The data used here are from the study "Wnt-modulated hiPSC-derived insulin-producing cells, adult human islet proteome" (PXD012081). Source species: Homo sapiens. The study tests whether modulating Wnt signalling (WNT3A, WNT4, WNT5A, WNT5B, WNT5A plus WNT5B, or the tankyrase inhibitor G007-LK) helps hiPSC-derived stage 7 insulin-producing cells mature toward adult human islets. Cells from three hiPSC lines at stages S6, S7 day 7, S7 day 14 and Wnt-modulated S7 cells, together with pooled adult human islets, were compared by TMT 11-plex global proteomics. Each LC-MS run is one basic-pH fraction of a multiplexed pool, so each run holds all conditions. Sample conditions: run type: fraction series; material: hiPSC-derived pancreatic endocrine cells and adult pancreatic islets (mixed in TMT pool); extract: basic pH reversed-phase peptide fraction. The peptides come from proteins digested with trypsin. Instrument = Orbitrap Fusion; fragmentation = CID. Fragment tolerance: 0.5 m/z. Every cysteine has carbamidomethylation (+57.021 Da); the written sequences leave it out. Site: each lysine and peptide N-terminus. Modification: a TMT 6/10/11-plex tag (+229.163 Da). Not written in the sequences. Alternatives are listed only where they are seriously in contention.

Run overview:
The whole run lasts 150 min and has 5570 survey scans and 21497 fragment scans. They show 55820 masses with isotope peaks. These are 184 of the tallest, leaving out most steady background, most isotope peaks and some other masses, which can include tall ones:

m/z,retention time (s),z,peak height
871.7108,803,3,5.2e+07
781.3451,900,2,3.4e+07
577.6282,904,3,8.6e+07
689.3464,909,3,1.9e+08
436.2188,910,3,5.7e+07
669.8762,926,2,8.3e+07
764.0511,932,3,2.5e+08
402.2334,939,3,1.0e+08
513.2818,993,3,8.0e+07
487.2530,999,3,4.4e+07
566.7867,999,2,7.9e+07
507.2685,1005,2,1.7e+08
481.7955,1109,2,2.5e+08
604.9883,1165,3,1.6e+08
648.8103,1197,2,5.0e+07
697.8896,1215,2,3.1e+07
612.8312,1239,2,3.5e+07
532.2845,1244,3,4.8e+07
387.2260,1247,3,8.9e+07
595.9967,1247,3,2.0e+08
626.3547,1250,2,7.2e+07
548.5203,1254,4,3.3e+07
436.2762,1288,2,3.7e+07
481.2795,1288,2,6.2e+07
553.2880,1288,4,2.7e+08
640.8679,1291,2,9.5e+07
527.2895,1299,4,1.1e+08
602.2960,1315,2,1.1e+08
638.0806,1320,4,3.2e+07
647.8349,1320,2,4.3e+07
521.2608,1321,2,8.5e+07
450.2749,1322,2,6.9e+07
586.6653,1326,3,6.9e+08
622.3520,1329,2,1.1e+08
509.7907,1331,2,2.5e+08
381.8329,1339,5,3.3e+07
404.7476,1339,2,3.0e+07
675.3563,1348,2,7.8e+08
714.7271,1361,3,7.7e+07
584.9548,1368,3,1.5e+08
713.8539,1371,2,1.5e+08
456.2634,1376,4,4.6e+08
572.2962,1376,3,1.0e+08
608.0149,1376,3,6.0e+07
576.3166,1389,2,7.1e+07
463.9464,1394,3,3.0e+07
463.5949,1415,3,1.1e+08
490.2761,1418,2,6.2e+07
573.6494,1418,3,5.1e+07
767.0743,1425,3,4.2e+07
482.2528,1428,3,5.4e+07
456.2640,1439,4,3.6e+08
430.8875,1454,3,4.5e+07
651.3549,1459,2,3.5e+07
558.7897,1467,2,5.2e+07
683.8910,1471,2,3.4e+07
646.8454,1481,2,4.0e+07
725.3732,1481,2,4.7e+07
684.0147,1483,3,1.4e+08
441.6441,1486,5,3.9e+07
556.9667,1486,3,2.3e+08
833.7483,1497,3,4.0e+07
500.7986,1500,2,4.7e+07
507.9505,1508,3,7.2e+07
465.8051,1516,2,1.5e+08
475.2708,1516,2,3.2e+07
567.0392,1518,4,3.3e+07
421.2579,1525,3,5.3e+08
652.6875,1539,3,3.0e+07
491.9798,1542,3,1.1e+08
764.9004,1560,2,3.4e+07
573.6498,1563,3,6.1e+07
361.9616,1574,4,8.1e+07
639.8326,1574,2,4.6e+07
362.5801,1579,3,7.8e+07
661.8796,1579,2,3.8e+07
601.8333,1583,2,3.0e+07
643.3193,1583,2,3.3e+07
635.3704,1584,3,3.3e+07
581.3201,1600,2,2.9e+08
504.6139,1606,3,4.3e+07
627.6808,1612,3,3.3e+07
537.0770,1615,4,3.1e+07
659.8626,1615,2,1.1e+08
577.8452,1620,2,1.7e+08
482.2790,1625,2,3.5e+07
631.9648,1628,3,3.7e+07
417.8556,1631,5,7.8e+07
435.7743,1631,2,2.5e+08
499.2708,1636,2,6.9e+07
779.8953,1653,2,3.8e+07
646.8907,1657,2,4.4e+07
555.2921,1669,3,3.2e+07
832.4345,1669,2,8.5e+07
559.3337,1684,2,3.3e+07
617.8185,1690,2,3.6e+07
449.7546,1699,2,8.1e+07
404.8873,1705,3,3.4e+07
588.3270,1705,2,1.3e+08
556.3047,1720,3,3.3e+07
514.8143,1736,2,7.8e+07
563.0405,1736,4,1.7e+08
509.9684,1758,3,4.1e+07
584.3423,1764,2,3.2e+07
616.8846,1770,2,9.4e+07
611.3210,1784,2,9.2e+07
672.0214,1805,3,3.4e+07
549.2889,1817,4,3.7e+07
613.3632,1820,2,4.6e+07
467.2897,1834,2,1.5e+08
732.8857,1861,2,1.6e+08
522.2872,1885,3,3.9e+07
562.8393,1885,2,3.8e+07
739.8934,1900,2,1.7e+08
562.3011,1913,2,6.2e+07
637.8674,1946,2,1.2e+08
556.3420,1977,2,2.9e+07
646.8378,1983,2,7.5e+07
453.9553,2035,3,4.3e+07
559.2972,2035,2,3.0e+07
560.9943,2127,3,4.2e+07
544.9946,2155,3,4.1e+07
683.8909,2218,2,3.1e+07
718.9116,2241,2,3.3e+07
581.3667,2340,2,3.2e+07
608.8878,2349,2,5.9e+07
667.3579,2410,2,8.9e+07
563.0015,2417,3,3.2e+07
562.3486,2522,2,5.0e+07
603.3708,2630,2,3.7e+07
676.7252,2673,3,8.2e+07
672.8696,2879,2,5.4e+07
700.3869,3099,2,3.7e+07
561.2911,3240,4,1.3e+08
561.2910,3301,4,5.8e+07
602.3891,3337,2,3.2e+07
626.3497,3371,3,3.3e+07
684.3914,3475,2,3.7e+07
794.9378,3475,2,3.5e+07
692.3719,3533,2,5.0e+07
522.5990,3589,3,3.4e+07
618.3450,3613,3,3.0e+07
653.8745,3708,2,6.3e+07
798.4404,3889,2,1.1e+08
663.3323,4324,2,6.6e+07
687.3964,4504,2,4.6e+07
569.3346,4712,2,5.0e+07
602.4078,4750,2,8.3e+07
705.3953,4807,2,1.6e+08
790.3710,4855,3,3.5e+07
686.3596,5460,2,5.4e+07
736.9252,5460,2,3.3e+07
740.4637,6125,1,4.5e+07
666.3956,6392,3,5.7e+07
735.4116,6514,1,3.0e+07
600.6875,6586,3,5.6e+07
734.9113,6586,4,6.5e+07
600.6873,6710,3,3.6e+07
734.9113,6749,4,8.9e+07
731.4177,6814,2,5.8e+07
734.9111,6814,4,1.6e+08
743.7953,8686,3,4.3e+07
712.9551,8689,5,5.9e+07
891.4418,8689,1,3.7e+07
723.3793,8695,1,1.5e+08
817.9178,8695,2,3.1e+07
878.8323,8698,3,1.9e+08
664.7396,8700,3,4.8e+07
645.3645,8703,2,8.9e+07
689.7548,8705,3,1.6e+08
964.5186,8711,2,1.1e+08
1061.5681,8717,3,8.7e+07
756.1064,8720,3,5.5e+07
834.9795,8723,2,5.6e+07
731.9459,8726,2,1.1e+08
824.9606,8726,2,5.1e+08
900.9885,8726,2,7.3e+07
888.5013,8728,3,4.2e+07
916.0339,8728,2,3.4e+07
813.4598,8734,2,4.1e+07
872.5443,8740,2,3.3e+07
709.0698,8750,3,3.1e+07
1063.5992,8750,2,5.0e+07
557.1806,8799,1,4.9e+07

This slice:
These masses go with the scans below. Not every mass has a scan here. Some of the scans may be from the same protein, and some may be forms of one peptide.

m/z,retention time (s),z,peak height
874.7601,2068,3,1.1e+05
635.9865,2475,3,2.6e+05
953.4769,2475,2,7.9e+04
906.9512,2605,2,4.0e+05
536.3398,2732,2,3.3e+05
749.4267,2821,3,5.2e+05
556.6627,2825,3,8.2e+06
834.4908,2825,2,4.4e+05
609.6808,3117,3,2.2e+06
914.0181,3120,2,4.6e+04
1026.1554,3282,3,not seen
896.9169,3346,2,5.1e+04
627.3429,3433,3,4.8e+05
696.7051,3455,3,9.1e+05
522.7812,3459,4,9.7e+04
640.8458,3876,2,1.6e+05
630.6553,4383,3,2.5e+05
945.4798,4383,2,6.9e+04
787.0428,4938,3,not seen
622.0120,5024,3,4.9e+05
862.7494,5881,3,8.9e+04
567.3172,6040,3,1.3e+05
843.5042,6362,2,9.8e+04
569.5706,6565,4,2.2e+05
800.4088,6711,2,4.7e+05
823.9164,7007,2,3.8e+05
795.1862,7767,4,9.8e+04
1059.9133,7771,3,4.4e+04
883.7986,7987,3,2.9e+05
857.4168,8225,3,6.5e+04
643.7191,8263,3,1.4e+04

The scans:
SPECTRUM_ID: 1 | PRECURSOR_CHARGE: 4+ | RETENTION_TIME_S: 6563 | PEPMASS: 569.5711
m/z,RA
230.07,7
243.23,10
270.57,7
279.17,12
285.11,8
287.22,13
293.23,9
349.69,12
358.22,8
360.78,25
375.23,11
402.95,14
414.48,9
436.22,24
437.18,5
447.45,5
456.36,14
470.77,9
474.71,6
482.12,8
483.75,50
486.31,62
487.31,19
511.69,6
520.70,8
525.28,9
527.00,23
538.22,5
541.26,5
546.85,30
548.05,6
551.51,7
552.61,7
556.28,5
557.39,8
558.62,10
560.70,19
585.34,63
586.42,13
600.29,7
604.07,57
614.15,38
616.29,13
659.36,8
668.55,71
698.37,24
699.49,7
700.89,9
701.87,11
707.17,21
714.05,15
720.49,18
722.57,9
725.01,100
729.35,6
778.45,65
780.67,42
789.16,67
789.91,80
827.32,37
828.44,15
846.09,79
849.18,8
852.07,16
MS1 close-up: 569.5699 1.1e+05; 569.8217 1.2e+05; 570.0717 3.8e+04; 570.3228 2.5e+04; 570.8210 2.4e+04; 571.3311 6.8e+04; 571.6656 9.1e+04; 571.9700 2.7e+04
First choice: QQVLELEKEFHFNR [99%]
Protein: Homeobox protein Hox-A4 (HOXA4, Q00056) (or a close relative)
Peak assignments:
y4²⁺: 287.22
b1: 358.22
y5²⁺: 360.78
y3: 436.22
y3 13C: 437.18
y9³⁺: 483.75
b2: 486.31
b2 13C: 487.31
y4-NH3: 556.28
a3: 557.39
b3: 585.34
b3 13C: 586.42
y7²⁺: 604.07
b11³⁺: 614.15
y8²⁺: 668.55
b4: 698.37
b4 13C: 699.49
b8²⁺: 714.05
y5: 720.49
y9²⁺: 725.01
b9²⁺: 778.45
y10²⁺: 789.91
y11²⁺: 846.09
b10²⁺: 852.07

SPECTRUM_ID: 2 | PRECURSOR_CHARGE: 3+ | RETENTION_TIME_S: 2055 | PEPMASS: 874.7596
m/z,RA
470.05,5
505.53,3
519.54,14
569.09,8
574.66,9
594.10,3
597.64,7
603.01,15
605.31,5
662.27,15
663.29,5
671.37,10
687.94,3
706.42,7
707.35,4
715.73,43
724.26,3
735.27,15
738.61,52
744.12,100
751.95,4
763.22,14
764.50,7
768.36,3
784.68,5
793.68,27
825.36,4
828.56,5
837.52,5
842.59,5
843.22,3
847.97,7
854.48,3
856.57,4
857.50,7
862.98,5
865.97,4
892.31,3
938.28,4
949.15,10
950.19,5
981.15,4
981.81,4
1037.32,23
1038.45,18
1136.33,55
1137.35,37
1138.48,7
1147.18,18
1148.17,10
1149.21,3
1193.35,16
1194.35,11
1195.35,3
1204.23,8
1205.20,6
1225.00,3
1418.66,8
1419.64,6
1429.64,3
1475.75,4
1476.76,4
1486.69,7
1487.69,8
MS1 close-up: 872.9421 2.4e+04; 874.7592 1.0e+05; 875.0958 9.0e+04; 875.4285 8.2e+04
First choice: TGP(+15.99)P(+15.99)GPP(+15.99)GVVGPQGPTGETGPM(+15.99)GER [50%] or TGP(+15.99)P(+15.99)GPP(+15.99)GVVGPQGPTGETGP(+15.99)MGER [15%] or TGPP(+15.99)GP(+15.99)P(+15.99)GVVGPQGPTGETGPM(+15.99)GER [5%]
Protein: Collagen alpha-1(V) chain (COL5A1, P20908), if the peptide is right
Peak assignments (first sequence):
y12²⁺: 603.01
y6: 662.27
y6 13C: 663.29
b5: 671.37
y14²⁺: 715.73
y15-NH3²⁺ or y15-H2O²⁺: 735.27
b14²⁺: 738.61
y15²⁺: 744.12
y7: 763.22
b6: 768.36
y16²⁺: 793.68
y17²⁺: 842.59
b17²⁺: 865.97
y8: 892.31
b8: 938.28
y9: 949.15
y9 13C: 950.19
b9: 1037.32
b9 13C: 1038.45
b10: 1136.33
b10 13C: 1137.35
y11: 1147.18
y11 13C: 1148.17
b11: 1193.35
b11 13C: 1194.35
y12: 1204.23
y12 13C: 1205.20
b13: 1418.66
b13 13C: 1419.64

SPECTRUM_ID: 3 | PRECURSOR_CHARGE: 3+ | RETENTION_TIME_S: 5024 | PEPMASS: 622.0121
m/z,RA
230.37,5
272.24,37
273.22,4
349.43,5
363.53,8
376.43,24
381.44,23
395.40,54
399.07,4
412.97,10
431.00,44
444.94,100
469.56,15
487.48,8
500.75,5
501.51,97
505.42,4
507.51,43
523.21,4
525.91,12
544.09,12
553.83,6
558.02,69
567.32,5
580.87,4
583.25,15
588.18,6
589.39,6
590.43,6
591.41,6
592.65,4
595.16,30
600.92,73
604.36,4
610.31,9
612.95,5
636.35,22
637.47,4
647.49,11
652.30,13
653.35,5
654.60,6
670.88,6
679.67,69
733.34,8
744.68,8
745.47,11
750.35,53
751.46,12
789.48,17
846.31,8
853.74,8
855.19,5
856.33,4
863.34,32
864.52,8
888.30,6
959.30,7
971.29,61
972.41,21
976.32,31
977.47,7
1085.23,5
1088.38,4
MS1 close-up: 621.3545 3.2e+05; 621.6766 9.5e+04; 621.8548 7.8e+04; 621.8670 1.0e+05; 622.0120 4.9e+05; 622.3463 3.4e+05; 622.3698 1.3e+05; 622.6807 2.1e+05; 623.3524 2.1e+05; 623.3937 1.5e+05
First choice: FQM(+15.99)HVLLNEMK [99%]
Protein: AMP deaminase 2 (AMPD2, Q01433)
Peak assignments:
y1: 376.43
b4²⁺: 395.40
b5²⁺: 444.94
b6²⁺: 501.51
b2: 505.42
y2: 507.51
b7²⁺: 558.02
y3: 636.35
y3 13C: 637.47
b3: 652.30
b3 13C: 653.35
b9²⁺: 679.67
y4-NH3: 733.34
y4: 750.35
y4 13C: 751.46
b4: 789.48
y5: 863.34
y5 13C: 864.52
b5: 888.30
y6: 976.32
y6 13C: 977.47

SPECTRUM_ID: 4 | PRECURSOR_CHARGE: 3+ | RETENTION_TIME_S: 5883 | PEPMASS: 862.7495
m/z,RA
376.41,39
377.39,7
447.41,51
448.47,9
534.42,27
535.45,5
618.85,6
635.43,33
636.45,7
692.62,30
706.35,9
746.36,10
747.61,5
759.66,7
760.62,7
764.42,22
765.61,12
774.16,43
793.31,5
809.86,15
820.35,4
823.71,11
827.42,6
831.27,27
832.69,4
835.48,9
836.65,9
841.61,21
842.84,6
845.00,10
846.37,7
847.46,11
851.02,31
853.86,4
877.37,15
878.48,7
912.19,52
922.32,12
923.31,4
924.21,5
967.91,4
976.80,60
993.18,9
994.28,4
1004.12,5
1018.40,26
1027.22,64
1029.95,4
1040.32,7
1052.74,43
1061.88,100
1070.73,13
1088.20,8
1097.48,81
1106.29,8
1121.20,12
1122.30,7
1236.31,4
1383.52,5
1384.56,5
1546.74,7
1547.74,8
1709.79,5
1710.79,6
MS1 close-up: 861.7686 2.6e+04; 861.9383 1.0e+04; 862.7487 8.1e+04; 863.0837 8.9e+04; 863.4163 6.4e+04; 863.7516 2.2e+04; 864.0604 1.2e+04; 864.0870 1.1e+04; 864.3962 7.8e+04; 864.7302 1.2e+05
First choice: AEEFSEAQDM(+15.99)YYLETSAK [99%]
Protein: Ras-related protein Rab-30 (RAB30, Q15771)
Peak assignments:
y1: 376.41
y1 13C: 377.39
y2: 447.41
y2 13C: 448.47
y3: 534.42
y3 13C: 535.45
b9²⁺: 618.85
y4: 635.43
y4 13C: 636.45
b10²⁺: 692.62
b4: 706.35
y5-H2O: 746.36
y5: 764.42
y5 13C: 765.61
b11²⁺: 774.16
b5: 793.31
b12-H2O²⁺: 846.37
y6: 877.37
y6 13C: 878.48
b13²⁺: 912.19
b6: 922.32
b6 13C: 923.31
b14²⁺: 976.80
b15-H2O²⁺ or b15-NH3²⁺: 1018.40
b15²⁺: 1027.22
b16²⁺: 1070.73
b17²⁺: 1106.29
b10: 1383.52
b10 13C: 1384.56
b11: 1546.74
b11 13C: 1547.74
b12: 1709.79
b12 13C: 1710.79

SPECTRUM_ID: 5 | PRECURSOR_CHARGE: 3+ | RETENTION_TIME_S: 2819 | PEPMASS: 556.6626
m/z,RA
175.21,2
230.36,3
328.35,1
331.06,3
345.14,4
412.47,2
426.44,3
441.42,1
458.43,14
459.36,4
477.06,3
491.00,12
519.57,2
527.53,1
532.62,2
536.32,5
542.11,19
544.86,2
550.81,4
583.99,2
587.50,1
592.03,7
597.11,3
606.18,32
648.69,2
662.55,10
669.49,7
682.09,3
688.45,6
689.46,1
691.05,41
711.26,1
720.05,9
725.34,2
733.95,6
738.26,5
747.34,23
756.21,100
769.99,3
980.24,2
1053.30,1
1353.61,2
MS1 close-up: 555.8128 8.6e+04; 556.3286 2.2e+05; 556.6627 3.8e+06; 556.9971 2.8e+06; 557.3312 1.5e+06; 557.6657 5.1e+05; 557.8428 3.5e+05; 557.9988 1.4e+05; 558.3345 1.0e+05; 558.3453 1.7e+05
First choice: TKYETELGLR [99%]
Peak assignments:
y1: 175.21
b1: 331.06
b3²⁺: 426.44
y4: 458.43
y4 13C: 459.36
y8²⁺ or b4²⁺: 491.00
precursor-H2O³⁺: 550.81
b6²⁺: 606.18
b7²⁺: 662.55
y9²⁺: 669.49
b8-H2O²⁺: 682.09
b8²⁺: 691.05
b9²⁺: 747.34

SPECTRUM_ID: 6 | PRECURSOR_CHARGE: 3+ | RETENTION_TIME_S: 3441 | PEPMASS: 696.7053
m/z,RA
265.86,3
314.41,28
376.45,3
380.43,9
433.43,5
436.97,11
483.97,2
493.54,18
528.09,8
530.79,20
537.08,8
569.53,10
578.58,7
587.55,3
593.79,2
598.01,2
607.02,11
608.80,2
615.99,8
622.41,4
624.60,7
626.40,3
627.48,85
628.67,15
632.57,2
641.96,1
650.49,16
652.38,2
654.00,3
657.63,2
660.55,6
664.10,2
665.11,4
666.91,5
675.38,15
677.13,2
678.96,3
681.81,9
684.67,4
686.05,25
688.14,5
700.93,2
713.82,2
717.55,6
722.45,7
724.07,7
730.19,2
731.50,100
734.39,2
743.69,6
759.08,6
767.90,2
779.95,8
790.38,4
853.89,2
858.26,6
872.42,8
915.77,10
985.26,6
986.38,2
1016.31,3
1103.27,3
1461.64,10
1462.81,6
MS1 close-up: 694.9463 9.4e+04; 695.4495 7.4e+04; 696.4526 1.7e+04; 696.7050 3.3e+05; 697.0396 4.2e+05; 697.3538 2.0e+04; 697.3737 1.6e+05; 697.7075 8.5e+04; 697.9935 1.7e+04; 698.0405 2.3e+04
First choice: NYDHILSTGCAPPGK [99%]
Protein: Glycine N-methyltransferase (GNMT, Q14749)
Peak assignments:
y3²⁺: 265.86
y4²⁺: 314.41
y1: 376.45
b4²⁺: 380.43
y2: 433.43
b5²⁺: 436.97
b6²⁺: 493.54
b7²⁺: 537.08
b8²⁺: 587.55
b9-H2O²⁺: 607.02
b9²⁺: 615.99
b3: 622.41
y4: 627.48
y4 13C: 628.67
b11-H2O²⁺: 722.45
b11²⁺: 731.50
b12²⁺: 779.95
b5: 872.42
y7: 915.77
b11: 1461.64
b11 13C: 1462.81

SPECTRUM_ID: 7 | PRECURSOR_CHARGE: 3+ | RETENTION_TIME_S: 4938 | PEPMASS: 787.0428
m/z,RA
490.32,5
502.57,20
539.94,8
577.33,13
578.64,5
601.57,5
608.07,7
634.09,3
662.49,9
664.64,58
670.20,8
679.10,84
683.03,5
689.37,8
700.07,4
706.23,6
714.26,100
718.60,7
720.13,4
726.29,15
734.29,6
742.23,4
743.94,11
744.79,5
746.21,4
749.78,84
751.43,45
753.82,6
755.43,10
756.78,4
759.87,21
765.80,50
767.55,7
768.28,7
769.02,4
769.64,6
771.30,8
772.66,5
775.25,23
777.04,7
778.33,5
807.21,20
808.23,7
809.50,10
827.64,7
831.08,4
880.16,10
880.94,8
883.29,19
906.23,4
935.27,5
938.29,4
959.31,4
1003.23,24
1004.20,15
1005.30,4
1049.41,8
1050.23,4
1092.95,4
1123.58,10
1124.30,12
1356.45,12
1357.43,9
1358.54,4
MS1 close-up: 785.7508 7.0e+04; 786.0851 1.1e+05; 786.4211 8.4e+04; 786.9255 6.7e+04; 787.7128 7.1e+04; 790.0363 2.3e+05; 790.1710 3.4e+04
First choice: GIYVM(+15.99)ESDDTPVTESDLSR [90%]
Protein: Calmodulin-regulated spectrin-associated protein 1 (CAMSAP1, Q5T5Y3)
Peak assignments:
y4: 490.32
y9²⁺: 502.57
y5: 577.33
b4: 662.49
b10²⁺: 679.10
y6: 706.23
b12²⁺: 777.04
y7: 807.21
y7 13C: 808.23
b5: 809.50
b6: 938.29
y9: 1003.23
y9 13C: 1004.20
b17²⁺: 1049.41
b18²⁺: 1092.95
b10: 1356.45
b10 13C: 1357.43

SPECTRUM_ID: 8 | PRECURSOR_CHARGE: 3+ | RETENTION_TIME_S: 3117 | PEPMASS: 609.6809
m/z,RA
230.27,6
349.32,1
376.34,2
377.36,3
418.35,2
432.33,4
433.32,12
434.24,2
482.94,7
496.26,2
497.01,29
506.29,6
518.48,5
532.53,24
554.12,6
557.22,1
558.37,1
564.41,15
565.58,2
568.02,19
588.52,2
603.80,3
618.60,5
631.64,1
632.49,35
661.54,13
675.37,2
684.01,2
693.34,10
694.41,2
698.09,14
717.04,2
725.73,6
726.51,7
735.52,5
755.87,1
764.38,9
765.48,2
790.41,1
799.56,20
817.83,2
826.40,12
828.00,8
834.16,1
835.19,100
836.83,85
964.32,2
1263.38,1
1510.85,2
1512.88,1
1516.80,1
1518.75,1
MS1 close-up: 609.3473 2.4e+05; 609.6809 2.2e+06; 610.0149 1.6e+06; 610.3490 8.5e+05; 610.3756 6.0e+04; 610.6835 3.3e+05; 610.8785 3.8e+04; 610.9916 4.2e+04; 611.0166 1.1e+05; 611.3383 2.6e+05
First choice: FEKEAAEMGK [99%]
Protein: Elongation factor 1-alpha 1 (EEF1A1, P68104) (or a close relative)
Peak assignments:
y1: 376.34
b1: 377.36
b3²⁺: 432.33
y2: 433.32
y2 13C: 434.24
y7²⁺: 482.94
b4²⁺: 497.01
b2: 506.29
b5²⁺: 532.53
y3: 564.41
y3 13C: 565.58
b6²⁺: 568.02
precursor-H2O³⁺: 603.80
b7²⁺: 632.49
y8²⁺: 661.54
y4: 693.34
y4 13C: 694.41
b8²⁺: 698.09
y9-H2O²⁺: 717.04
y5: 764.38
y5 13C: 765.48

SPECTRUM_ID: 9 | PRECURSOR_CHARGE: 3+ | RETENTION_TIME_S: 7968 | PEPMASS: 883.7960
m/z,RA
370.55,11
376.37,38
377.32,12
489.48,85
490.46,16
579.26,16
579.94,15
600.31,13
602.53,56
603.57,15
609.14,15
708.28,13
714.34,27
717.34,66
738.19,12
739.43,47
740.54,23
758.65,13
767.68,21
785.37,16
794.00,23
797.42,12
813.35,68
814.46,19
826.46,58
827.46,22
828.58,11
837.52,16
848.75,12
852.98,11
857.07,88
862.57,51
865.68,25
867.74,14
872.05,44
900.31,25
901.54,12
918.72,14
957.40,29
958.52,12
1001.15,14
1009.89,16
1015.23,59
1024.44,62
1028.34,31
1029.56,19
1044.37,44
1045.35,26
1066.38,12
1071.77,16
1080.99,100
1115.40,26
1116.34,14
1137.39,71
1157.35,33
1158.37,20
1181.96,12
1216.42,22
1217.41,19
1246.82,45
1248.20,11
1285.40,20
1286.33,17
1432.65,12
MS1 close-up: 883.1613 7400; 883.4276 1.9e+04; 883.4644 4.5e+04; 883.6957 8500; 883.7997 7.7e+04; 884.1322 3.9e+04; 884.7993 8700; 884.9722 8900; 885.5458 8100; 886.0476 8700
First choice: GPSENVSQEQFTASMSHLLK as its M+1 isotope [30%] or GPSENVSQ(+0.98)EQFTASMSHLLK [25%] or GPSENVSQEQ(+0.98)FTASMSHLLK [15%] or GPSEN(+0.98)VSQEQFTASMSHLLK [10%]
Protein: MTOR-associated protein MEAK7 (MEAK7, Q6P9B6)
Peak assignments (first sequence):
y1: 376.37
y1 13C: 377.32
y2: 489.48
y2 13C: 490.46
b4: 600.31
y3: 602.53
y3 13C: 603.57
b5: 714.34
b11²⁺: 717.34
y4: 739.43
y4 13C: 740.54
b12²⁺: 767.68
a6: 785.37
b13-H2O²⁺: 794.00
b6: 813.35
b6 13C: 814.46
y5: 826.46
y5 13C: 827.46
b14-H2O²⁺: 837.52
b7: 900.31
y14²⁺: 918.72
y6: 957.40
y6 13C: 958.52
b17²⁺: 1024.44
b8: 1028.34
y7: 1044.37
y7 13C: 1045.35
y8: 1115.40
y8 13C: 1116.34
b19²⁺: 1137.39
b9: 1157.35
b9 13C: 1158.37
y19²⁺: 1181.96
y9: 1216.42
y9 13C: 1217.41
b10: 1285.40
b10 13C: 1286.33
b11: 1432.65

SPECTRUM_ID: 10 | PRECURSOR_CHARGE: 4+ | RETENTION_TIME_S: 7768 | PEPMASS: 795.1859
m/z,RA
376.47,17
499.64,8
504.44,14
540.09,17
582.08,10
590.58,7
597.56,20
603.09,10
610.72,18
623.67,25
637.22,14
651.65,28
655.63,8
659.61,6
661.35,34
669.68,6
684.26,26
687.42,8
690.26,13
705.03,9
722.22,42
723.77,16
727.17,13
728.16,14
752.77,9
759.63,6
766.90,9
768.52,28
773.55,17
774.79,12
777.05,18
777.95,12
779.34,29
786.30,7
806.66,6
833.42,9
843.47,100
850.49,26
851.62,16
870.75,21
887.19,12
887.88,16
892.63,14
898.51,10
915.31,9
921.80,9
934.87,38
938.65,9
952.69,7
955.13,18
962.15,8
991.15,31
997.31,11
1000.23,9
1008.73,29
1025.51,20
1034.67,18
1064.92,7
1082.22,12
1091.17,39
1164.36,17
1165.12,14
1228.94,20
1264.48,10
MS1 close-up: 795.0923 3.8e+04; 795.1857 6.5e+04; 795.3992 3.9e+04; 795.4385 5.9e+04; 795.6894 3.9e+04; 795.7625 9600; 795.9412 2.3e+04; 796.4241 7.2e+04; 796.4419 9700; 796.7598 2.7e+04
First choice: AVTGYKDPYTGQQISLFQAM(+15.99)QK [99%]
Protein: Plectin (PLEC, Q15149)
Peak assignments:
y1: 376.47
y6²⁺: 499.64
y2: 504.44
b6²⁺: 540.09
b7²⁺: 597.56
y3: 651.65
y4: 722.22
b11²⁺: 806.66
y5: 850.49
y5 13C: 851.62
b12²⁺: 870.75
b13²⁺: 934.87
b14²⁺: 991.15
b15²⁺: 1034.67
b16-H2O²⁺: 1082.22
b16²⁺: 1091.17
b18²⁺: 1228.94
b19²⁺: 1264.48

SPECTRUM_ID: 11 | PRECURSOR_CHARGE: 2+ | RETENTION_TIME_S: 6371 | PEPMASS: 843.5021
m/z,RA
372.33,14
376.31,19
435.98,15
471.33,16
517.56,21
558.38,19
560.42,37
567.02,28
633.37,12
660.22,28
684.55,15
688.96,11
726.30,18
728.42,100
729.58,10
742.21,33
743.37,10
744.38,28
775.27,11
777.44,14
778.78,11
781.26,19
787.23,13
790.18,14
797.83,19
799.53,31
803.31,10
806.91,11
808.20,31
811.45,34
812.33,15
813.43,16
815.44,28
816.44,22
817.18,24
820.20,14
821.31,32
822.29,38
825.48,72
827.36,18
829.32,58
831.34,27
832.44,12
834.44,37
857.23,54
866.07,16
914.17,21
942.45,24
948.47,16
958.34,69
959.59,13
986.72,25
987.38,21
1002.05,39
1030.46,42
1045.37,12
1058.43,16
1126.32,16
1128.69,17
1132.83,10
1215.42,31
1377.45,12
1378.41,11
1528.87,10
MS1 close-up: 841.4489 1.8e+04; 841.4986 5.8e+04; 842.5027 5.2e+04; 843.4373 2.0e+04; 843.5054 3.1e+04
First choice: AAVSWLTPAPSK [99%]
Protein: Interferon-stimulated 20 kDa exonuclease-like 2 (ISG20L2, Q9H9L3)
Peak assignments:
b2: 372.33
y1: 376.31
b3: 471.33
b4: 558.38
y3: 560.42
b5-H2O: 726.30
y5: 728.42
y5 13C: 729.58
b5: 744.38
y6: 829.32
precursor-H2O²⁺: 834.44
b6: 857.23
y7: 942.45
b7: 958.34
b9: 1126.32
y8: 1128.69
y9: 1215.42

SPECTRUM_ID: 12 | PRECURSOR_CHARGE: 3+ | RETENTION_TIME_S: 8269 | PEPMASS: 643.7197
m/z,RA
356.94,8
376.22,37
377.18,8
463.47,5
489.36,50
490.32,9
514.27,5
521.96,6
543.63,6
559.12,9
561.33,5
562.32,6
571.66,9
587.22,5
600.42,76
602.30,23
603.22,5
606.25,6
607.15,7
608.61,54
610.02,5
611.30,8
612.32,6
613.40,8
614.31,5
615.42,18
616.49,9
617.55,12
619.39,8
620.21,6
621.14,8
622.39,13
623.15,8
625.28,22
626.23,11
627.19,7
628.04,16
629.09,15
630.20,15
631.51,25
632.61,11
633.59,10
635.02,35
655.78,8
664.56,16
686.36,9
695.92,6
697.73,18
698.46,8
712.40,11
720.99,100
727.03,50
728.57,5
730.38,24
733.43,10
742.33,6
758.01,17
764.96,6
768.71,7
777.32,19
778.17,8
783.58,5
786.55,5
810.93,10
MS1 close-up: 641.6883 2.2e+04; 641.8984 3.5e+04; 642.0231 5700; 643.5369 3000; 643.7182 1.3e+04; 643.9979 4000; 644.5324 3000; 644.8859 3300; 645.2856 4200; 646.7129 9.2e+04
First choice: TEIINDGNIQILK [90%]
Protein: KATNB1-like protein 1 (KATNBL1, Q9H079)
Peak assignments:
y1: 376.22
y1 13C: 377.18
y2: 489.36
y2 13C: 490.32
b9²⁺: 600.42
y3: 602.30
y3 13C: 603.22
y9²⁺: 622.39
b10²⁺: 664.56
b4: 686.36
b11²⁺: 720.99
y4: 730.38
b12²⁺: 777.32

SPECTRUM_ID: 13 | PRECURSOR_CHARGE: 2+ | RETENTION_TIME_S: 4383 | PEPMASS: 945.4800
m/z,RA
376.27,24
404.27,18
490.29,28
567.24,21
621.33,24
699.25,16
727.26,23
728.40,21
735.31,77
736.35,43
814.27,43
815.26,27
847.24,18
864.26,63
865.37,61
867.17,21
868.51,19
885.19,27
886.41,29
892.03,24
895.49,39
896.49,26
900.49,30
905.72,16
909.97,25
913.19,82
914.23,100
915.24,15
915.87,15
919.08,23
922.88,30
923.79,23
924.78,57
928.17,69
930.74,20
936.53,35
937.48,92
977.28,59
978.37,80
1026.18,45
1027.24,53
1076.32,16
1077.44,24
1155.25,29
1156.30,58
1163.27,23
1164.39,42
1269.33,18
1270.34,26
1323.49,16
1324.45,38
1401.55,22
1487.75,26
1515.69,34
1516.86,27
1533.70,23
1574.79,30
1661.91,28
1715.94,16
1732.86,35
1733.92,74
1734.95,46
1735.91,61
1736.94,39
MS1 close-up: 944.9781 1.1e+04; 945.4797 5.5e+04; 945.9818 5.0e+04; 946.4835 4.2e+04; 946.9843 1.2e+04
First choice: SSYCSVIENMNK [99%]
Protein: Ankycorbin (RAI14, Q9P0K7)
Peak assignments:
y1: 376.27
b2: 404.27
y2: 490.29
b3: 567.24
y3: 621.33
a4: 699.25
b4: 727.26
y4: 735.31
y4 13C: 736.35
b5: 814.27
b5 13C: 815.26
y5-NH3: 847.24
y5: 864.26
b6: 913.19
precursor-H2O²⁺: 936.53
y6: 977.28
b7: 1026.18
y7: 1076.32
b8: 1155.25
y8: 1163.27
b9: 1269.33
y9: 1323.49

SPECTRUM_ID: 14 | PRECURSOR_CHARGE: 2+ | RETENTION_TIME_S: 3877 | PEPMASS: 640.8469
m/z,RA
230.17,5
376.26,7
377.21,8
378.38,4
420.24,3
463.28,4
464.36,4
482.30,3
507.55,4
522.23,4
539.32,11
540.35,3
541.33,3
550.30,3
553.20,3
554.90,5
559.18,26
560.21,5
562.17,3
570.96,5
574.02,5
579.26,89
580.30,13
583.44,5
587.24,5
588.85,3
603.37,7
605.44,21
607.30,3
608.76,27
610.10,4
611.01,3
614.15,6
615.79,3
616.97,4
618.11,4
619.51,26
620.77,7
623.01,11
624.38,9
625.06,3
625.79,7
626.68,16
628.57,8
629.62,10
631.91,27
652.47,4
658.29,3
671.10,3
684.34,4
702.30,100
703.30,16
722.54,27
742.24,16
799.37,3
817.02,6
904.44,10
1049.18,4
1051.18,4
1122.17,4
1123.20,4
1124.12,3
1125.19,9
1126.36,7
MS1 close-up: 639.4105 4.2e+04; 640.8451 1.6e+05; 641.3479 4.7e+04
First choice: FSDYPPLGR [98%]
Protein: Elongation factor 1-alpha 1 (EEF1A1, P68104) (or a close relative)
Peak assignments:
b1: 377.21
y5-NH3: 522.23
y5: 539.32
y5 13C: 540.35
b3: 579.26
b3 13C: 580.30
precursor-H2O²⁺: 631.91
y6-H2O: 684.34
y6: 702.30
y6 13C: 703.30
b4: 742.24
y7-H2O: 799.37
y8: 904.44

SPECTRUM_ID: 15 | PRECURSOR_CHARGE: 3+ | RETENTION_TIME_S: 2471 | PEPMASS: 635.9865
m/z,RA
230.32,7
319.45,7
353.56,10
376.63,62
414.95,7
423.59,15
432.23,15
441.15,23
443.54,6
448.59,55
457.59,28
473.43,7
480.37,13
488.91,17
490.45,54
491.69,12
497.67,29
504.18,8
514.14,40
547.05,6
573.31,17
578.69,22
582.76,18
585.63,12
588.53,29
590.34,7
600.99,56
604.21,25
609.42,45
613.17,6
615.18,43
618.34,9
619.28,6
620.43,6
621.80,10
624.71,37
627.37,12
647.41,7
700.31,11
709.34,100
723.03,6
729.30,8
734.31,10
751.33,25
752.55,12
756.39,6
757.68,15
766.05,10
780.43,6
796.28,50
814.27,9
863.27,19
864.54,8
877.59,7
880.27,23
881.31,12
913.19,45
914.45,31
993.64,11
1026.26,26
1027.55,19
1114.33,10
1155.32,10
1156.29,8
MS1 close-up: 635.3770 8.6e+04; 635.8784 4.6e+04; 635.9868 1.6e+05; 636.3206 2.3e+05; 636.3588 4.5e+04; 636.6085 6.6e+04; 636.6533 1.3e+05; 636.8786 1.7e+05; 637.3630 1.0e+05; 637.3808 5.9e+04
Against scan 13, this peptide measures about 15.99 Da heavier. Shared peaks include scan 13's b5, b6, b7, b8 and y2. Moved by the same mass: that scan's y4 to 751.33, y5 to 880.27.
First choice: SSYCSVIENM(+15.99)NK [99%]
Protein: Ankycorbin (RAI14, Q9P0K7)
Peak assignments:
b6²⁺: 457.59
y2: 490.45
y6²⁺: 497.67
b7²⁺: 514.14
y7²⁺: 547.05
b8²⁺: 578.69
y8²⁺: 590.34
y4-NH3: 734.31
y4: 751.33
b11²⁺: 766.05
b5-H2O: 796.28
b5: 814.27
y5-NH3: 863.27
y5: 880.27
y5 13C: 881.31
b6: 913.19
b7: 1026.26
b8: 1155.32
b8 13C: 1156.29

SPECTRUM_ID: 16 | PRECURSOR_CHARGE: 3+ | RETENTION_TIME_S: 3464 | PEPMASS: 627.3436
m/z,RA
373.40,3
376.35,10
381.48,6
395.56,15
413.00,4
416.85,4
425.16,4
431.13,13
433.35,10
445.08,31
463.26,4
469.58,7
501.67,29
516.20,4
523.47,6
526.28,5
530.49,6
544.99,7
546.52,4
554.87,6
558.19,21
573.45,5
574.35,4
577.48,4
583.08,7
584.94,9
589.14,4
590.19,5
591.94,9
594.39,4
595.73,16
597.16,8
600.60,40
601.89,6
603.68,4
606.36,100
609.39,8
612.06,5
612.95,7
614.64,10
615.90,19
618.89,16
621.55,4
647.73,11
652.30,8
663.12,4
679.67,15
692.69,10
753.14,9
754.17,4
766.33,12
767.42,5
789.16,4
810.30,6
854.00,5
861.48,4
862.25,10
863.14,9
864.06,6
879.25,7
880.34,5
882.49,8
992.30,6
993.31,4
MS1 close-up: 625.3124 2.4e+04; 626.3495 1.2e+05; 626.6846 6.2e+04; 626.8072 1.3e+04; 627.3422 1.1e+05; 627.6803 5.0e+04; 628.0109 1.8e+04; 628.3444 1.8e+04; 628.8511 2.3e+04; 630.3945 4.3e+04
Compared with scan 3, the neutral mass is about 15.99 Da heavier. Shared peaks include that scan's b4²⁺, b5²⁺, b6²⁺, b7²⁺ and y1. Moved by the same mass: that scan's y4 to 766.33.
First choice: FQM(+15.99)HVLLNEM(+15.99)K [99%]
Protein: AMP deaminase 2 (AMPD2, Q01433)
Peak assignments:
y1: 376.35
b4²⁺: 395.56
b5²⁺: 445.08
b6²⁺: 501.67
b7²⁺: 558.19
y8²⁺ or b8²⁺: 614.64
b9²⁺ or y9-H2O²⁺: 679.67
b10²⁺: 753.14
y4: 766.33
y4 13C: 767.42

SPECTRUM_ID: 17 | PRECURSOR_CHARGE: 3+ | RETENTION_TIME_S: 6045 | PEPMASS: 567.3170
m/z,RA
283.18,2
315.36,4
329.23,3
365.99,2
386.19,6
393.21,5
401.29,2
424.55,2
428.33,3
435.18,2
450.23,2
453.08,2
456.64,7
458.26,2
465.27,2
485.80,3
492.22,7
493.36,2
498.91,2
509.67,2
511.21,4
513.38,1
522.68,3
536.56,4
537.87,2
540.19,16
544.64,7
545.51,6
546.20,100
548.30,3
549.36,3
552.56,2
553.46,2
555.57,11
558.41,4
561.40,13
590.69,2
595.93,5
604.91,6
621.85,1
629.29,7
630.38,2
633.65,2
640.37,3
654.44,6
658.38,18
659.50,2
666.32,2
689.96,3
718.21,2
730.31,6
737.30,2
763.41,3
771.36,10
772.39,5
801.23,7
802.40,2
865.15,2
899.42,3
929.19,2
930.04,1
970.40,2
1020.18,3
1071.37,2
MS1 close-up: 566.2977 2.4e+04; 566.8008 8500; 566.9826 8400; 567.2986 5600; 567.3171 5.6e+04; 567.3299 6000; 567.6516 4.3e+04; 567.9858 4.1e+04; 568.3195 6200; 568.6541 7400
First choice: LDSLIQATHVAM(+15.99)R [99%]
Protein: Tectonic-2 (TCTN2, Q96GX1)
Peak assignments:
y3: 393.21
y7²⁺: 401.29
b6²⁺: 450.23
b2: 458.26
y8²⁺: 465.27
b7²⁺: 485.80
y4: 492.22
y4 13C: 493.36
precursor-H2O³⁺: 561.40
b9²⁺: 604.91
y5: 629.29
b4-H2O: 640.37
b10²⁺: 654.44
b4: 658.38
b4 13C: 659.50
b11²⁺: 689.96
y6: 730.31
b12²⁺: 763.41
b5: 771.36
b5 13C: 772.39
b6: 899.42

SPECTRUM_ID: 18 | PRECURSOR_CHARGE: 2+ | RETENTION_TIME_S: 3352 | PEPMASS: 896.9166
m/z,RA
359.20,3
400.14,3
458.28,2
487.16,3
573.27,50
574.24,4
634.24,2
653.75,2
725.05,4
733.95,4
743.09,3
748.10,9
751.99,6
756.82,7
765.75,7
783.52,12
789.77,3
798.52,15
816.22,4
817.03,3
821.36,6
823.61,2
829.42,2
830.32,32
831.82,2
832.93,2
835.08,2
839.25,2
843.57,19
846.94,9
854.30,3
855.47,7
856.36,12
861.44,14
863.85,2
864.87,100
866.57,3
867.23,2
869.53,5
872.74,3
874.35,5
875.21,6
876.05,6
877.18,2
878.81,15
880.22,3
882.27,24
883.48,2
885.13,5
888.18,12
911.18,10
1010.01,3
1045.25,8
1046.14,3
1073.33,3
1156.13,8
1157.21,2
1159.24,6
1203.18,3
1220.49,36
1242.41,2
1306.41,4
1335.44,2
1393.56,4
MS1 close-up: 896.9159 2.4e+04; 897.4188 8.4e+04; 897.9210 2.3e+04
First choice: EVDPLVYNM(+15.99)SHED [99%]
Protein: 26S proteasome regulatory subunit 10B (PSMC6, P62333)
Peak assignments:
b1: 359.20
y3: 400.14
b2: 458.28
y4: 487.16
b3: 573.27
b3 13C: 574.24
y5: 634.24
y6: 748.10
b5: 783.52
b12²⁺: 830.32
b6: 882.27
y7: 911.18
y10: 1220.49
b9: 1306.41
y11: 1335.44
b10: 1393.56

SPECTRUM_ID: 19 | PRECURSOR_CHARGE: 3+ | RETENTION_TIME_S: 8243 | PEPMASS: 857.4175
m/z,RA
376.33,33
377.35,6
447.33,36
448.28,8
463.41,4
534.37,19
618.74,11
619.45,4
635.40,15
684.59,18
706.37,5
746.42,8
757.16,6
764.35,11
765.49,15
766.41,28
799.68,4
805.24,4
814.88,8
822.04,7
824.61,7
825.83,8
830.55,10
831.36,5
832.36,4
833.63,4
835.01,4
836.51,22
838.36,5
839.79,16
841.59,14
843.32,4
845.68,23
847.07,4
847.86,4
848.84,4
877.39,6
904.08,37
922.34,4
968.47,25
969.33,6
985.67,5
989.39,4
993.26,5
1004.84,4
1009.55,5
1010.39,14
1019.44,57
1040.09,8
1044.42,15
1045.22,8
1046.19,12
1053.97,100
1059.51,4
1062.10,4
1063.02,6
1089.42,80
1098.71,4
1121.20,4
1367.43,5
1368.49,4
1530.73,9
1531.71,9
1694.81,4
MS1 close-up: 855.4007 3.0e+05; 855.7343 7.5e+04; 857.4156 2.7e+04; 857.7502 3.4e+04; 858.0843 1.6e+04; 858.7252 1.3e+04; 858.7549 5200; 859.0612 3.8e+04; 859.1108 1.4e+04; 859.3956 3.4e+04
Compared with scan 4, this peptide measures about 16.00 Da lighter. Shared peaks include scan 4's b6, b9²⁺, y1, y2, y3, y4, y5 and y6. Moved by the same mass, divided by the ion's charge: scan 4's b10²⁺ to 684.59, b11 to 1530.73, b13²⁺ to 904.08, b14²⁺ to 968.47, b15²⁺ to 1019.44.
First choice: AEEFSEAQDMYYLETSAK [99%]
Protein: Ras-related protein Rab-30 (RAB30, Q15771)
Peak assignments:
y1: 376.33
y1 13C: 377.35
y2: 447.33
y2 13C: 448.28
y3: 534.37
b9²⁺: 618.74
y4: 635.40
b10²⁺: 684.59
b4: 706.37
y5-H2O: 746.42
y5: 764.35
b12-H2O²⁺: 838.36
y6: 877.39
b13²⁺: 904.08
b6: 922.34
b14²⁺: 968.47
b15²⁺: 1019.44
y16-H2O²⁺: 1062.10
b17-H2O²⁺: 1089.42
b11: 1530.73
b11 13C: 1531.71

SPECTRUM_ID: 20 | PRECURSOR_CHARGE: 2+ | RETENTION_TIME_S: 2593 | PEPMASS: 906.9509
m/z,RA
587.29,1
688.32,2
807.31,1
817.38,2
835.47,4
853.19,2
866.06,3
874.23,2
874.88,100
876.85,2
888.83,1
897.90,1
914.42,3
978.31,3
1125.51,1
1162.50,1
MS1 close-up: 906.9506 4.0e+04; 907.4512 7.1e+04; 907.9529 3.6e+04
First choice: AGASATFPM(+15.99)QCSALR [50%] or AGASATFP(+15.99)MQCSALR [10%]
Protein: Eukaryotic translation initiation factor 5A-1 (EIF5A, P63241) (or a close relative), if the peptide is right
Peak assignments (first sequence):
b5: 587.29
b6: 688.32
b7-H2O: 817.38
b7: 835.47
b8-H2O: 914.42
y8: 978.31

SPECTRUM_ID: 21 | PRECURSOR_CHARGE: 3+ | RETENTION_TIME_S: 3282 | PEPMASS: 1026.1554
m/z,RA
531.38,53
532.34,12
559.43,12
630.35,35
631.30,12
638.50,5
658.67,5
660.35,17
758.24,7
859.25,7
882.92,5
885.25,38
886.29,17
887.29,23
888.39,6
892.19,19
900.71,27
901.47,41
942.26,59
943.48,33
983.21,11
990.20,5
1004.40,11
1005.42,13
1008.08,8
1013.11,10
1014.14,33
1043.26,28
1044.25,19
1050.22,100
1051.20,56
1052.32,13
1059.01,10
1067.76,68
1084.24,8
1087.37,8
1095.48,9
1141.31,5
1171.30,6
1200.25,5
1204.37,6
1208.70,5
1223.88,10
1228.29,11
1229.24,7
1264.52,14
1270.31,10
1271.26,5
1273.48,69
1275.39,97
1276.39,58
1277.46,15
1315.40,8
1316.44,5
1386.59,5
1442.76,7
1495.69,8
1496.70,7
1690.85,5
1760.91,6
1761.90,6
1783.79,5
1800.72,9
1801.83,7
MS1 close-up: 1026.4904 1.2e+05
First choice: VTEAPCYPGAPSTEASGQTGPQEPTSAR as its M+1 isotope [60%] or VTEAPCYPGAPSTEASGQTGPQ(+0.98)EPTSAR [15%] or VTEAPCYPGAPSTEASGQ(+0.98)TGPQEPTSAR [10%]
Protein: Alpha-taxilin (TXLNA, P40222), if the peptide is right
Peak assignments (first sequence):
y5 or a3: 531.38
b4: 630.35
b4 13C: 631.30
y6: 660.35
y15²⁺: 758.24
a6: 859.25
y8: 885.25
y8 13C: 886.29
b6: 887.29
b6 13C: 888.39
y18-NH3²⁺ or y18-H2O²⁺: 892.19
y18²⁺: 900.71
y9: 942.26
y21-H2O²⁺: 1004.40
y21²⁺: 1013.11
y10: 1043.26
y10 13C: 1044.25
b7: 1050.22
b7 13C: 1051.20
b19²⁺: 1067.76
y11: 1171.30
b9: 1204.37
b22²⁺: 1208.70
y24²⁺: 1223.88
y12: 1228.29
y12 13C: 1229.24
b23²⁺: 1273.48
b10: 1275.39
b10 13C: 1276.39
y13: 1315.40
y13 13C: 1316.44
y14: 1386.59
b15: 1760.91
b15 13C: 1761.90
y18: 1800.72
y18 13C: 1801.83

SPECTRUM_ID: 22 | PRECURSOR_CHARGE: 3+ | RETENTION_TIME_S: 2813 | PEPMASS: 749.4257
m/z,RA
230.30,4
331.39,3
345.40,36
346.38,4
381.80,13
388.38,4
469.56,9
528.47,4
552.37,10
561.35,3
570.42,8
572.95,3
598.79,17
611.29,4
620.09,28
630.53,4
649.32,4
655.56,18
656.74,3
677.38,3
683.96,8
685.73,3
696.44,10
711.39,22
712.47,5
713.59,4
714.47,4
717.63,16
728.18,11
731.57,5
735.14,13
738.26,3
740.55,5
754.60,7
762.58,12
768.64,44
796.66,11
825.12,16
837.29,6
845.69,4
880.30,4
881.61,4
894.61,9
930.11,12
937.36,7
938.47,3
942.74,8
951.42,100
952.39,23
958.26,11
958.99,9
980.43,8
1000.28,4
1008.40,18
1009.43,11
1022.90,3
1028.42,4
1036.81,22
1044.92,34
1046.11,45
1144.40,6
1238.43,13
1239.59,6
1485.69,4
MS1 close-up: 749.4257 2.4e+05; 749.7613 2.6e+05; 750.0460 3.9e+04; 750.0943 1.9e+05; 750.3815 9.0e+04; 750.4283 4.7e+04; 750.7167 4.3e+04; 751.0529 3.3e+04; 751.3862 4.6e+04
First choice: TGPIGPQGAP(+15.99)GKPGPDGLR [75%]
Protein: Collagen alpha-1(V) chain (COL5A1, P20908), if the peptide is right
Peak assignments:
b1: 331.39
y3: 345.40
b2: 388.38
b8²⁺: 469.56
b10-H2O²⁺: 552.37
b10²⁺: 561.35
a4: 570.42
y10²⁺: 620.09
b5 or y11²⁺: 655.56
y12²⁺: 683.96
y7: 711.39
y7 13C: 712.47
b12²⁺: 768.64
y14²⁺: 796.66
y15²⁺: 825.12
b14²⁺: 845.69
y16²⁺: 881.61
y17²⁺: 930.11
b16-H2O²⁺: 942.74
b16²⁺: 951.42
y18²⁺: 958.99
b17²⁺: 980.43
b9: 1008.40
b9 13C: 1009.43
b18²⁺: 1036.81

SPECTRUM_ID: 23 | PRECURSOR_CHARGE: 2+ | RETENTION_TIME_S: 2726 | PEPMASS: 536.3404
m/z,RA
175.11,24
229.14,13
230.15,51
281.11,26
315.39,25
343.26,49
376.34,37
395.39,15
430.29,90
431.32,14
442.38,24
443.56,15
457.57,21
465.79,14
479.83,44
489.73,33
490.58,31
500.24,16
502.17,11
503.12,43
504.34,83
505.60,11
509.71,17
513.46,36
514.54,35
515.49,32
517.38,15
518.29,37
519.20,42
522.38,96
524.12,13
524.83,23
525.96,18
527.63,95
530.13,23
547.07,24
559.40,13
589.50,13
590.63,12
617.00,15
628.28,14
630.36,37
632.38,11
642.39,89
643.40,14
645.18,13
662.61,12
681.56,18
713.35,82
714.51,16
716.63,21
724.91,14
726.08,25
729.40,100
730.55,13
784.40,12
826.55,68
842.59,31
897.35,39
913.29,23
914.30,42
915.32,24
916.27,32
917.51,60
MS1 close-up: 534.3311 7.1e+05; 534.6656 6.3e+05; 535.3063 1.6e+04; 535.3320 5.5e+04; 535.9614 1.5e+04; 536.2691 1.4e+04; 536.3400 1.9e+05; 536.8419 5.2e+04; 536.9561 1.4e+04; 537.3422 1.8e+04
First choice: IVAEAIAR [99%]
Protein: Chromodomain-helicase-DNA-binding protein 8 (CHD8, Q9HCK8)
Peak assignments:
y1: 175.11
y2-NH3: 229.14
b1: 343.26
y4: 430.29
y4 13C: 431.32
b2: 442.38
b3: 513.46
precursor-H2O²⁺: 527.63
y5: 559.40
y6: 630.36
b4: 642.39
b4 13C: 643.40
b5: 713.35
b5 13C: 714.51
y7: 729.40
y7 13C: 730.55
b6: 826.55

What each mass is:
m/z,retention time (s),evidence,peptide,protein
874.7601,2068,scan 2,TGP(+15.99)P(+15.99)GPP(+15.99)GVVGPQGPTGETGPM(+15.99)GER (uncertain),"COL5A1, if the peptide is right"
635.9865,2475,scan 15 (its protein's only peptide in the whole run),SSYCSVIENM(+15.99)NK,RAI14 (rests on one peptide)
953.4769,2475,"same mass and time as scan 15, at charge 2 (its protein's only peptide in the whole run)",SSYCSVIENM(+15.99)NK,RAI14 (rests on one peptide)
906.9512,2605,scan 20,AGASATFPM(+15.99)QCSALR (only a guess),"EIF5A (or a close relative), if the peptide is right"
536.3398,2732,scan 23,IVAEAIAR,CHD8
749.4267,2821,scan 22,TGPIGPQGAP(+15.99)GKPGPDGLR (uncertain),"COL5A1, if the peptide is right"
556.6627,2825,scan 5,TKYETELGLR,-
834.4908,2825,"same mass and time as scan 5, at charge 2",TKYETELGLR,-
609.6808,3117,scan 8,FEKEAAEMGK,EEF1A1 (or a close relative)
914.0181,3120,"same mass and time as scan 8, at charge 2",FEKEAAEMGK,EEF1A1 (or a close relative)
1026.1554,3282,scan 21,VTEAPCYPGAPSTEASGQTGPQEPTSAR as its M+1 isotope (uncertain),"TXLNA, if the peptide is right"
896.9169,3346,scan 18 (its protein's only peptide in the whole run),EVDPLVYNM(+15.99)SHED,PSMC6 (rests on one peptide)
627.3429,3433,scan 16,FQM(+15.99)HVLLNEM(+15.99)K,AMPD2
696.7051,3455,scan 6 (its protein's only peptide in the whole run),NYDHILSTGCAPPGK,GNMT (rests on one peptide)
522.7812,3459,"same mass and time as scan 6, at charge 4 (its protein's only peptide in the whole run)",NYDHILSTGCAPPGK,GNMT (rests on one peptide)
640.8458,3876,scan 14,FSDYPPLGR,EEF1A1 (or a close relative)
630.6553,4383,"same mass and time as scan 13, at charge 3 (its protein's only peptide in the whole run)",SSYCSVIENMNK,RAI14 (rests on one peptide)
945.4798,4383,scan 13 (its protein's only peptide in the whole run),SSYCSVIENMNK,RAI14 (rests on one peptide)
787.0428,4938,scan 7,GIYVM(+15.99)ESDDTPVTESDLSR,CAMSAP1
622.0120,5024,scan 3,FQM(+15.99)HVLLNEMK,AMPD2
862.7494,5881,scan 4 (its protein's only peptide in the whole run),AEEFSEAQDM(+15.99)YYLETSAK,RAB30 (rests on one peptide)
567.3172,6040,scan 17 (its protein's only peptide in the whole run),LDSLIQATHVAM(+15.99)R,TCTN2 (rests on one peptide)
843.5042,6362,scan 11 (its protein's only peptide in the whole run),AAVSWLTPAPSK,ISG20L2 (rests on one peptide)
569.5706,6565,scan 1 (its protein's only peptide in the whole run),QQVLELEKEFHFNR,HOXA4 (or a close relative) (rests on one peptide)
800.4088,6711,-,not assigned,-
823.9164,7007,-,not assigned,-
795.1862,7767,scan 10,AVTGYKDPYTGQQISLFQAM(+15.99)QK,PLEC
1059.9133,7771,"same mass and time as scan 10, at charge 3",AVTGYKDPYTGQQISLFQAM(+15.99)QK,PLEC
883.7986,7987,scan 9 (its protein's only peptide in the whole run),GPSENVSQEQFTASMSHLLK as its M+1 isotope (modification uncertain),MEAK7 (rests on one peptide)
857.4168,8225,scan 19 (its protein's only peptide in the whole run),AEEFSEAQDMYYLETSAK,RAB30 (rests on one peptide)
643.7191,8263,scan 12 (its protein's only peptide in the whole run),TEIINDGNIQILK,KATNBL1 (rests on one peptide)

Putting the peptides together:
- Scans 8 and 14: 2 peptides of Elongation factor 1-alpha 1 (EEF1A1, P68104). These scans cover residues 42-51 and 415-423 of its 462 residues. Each could also come from a close relative.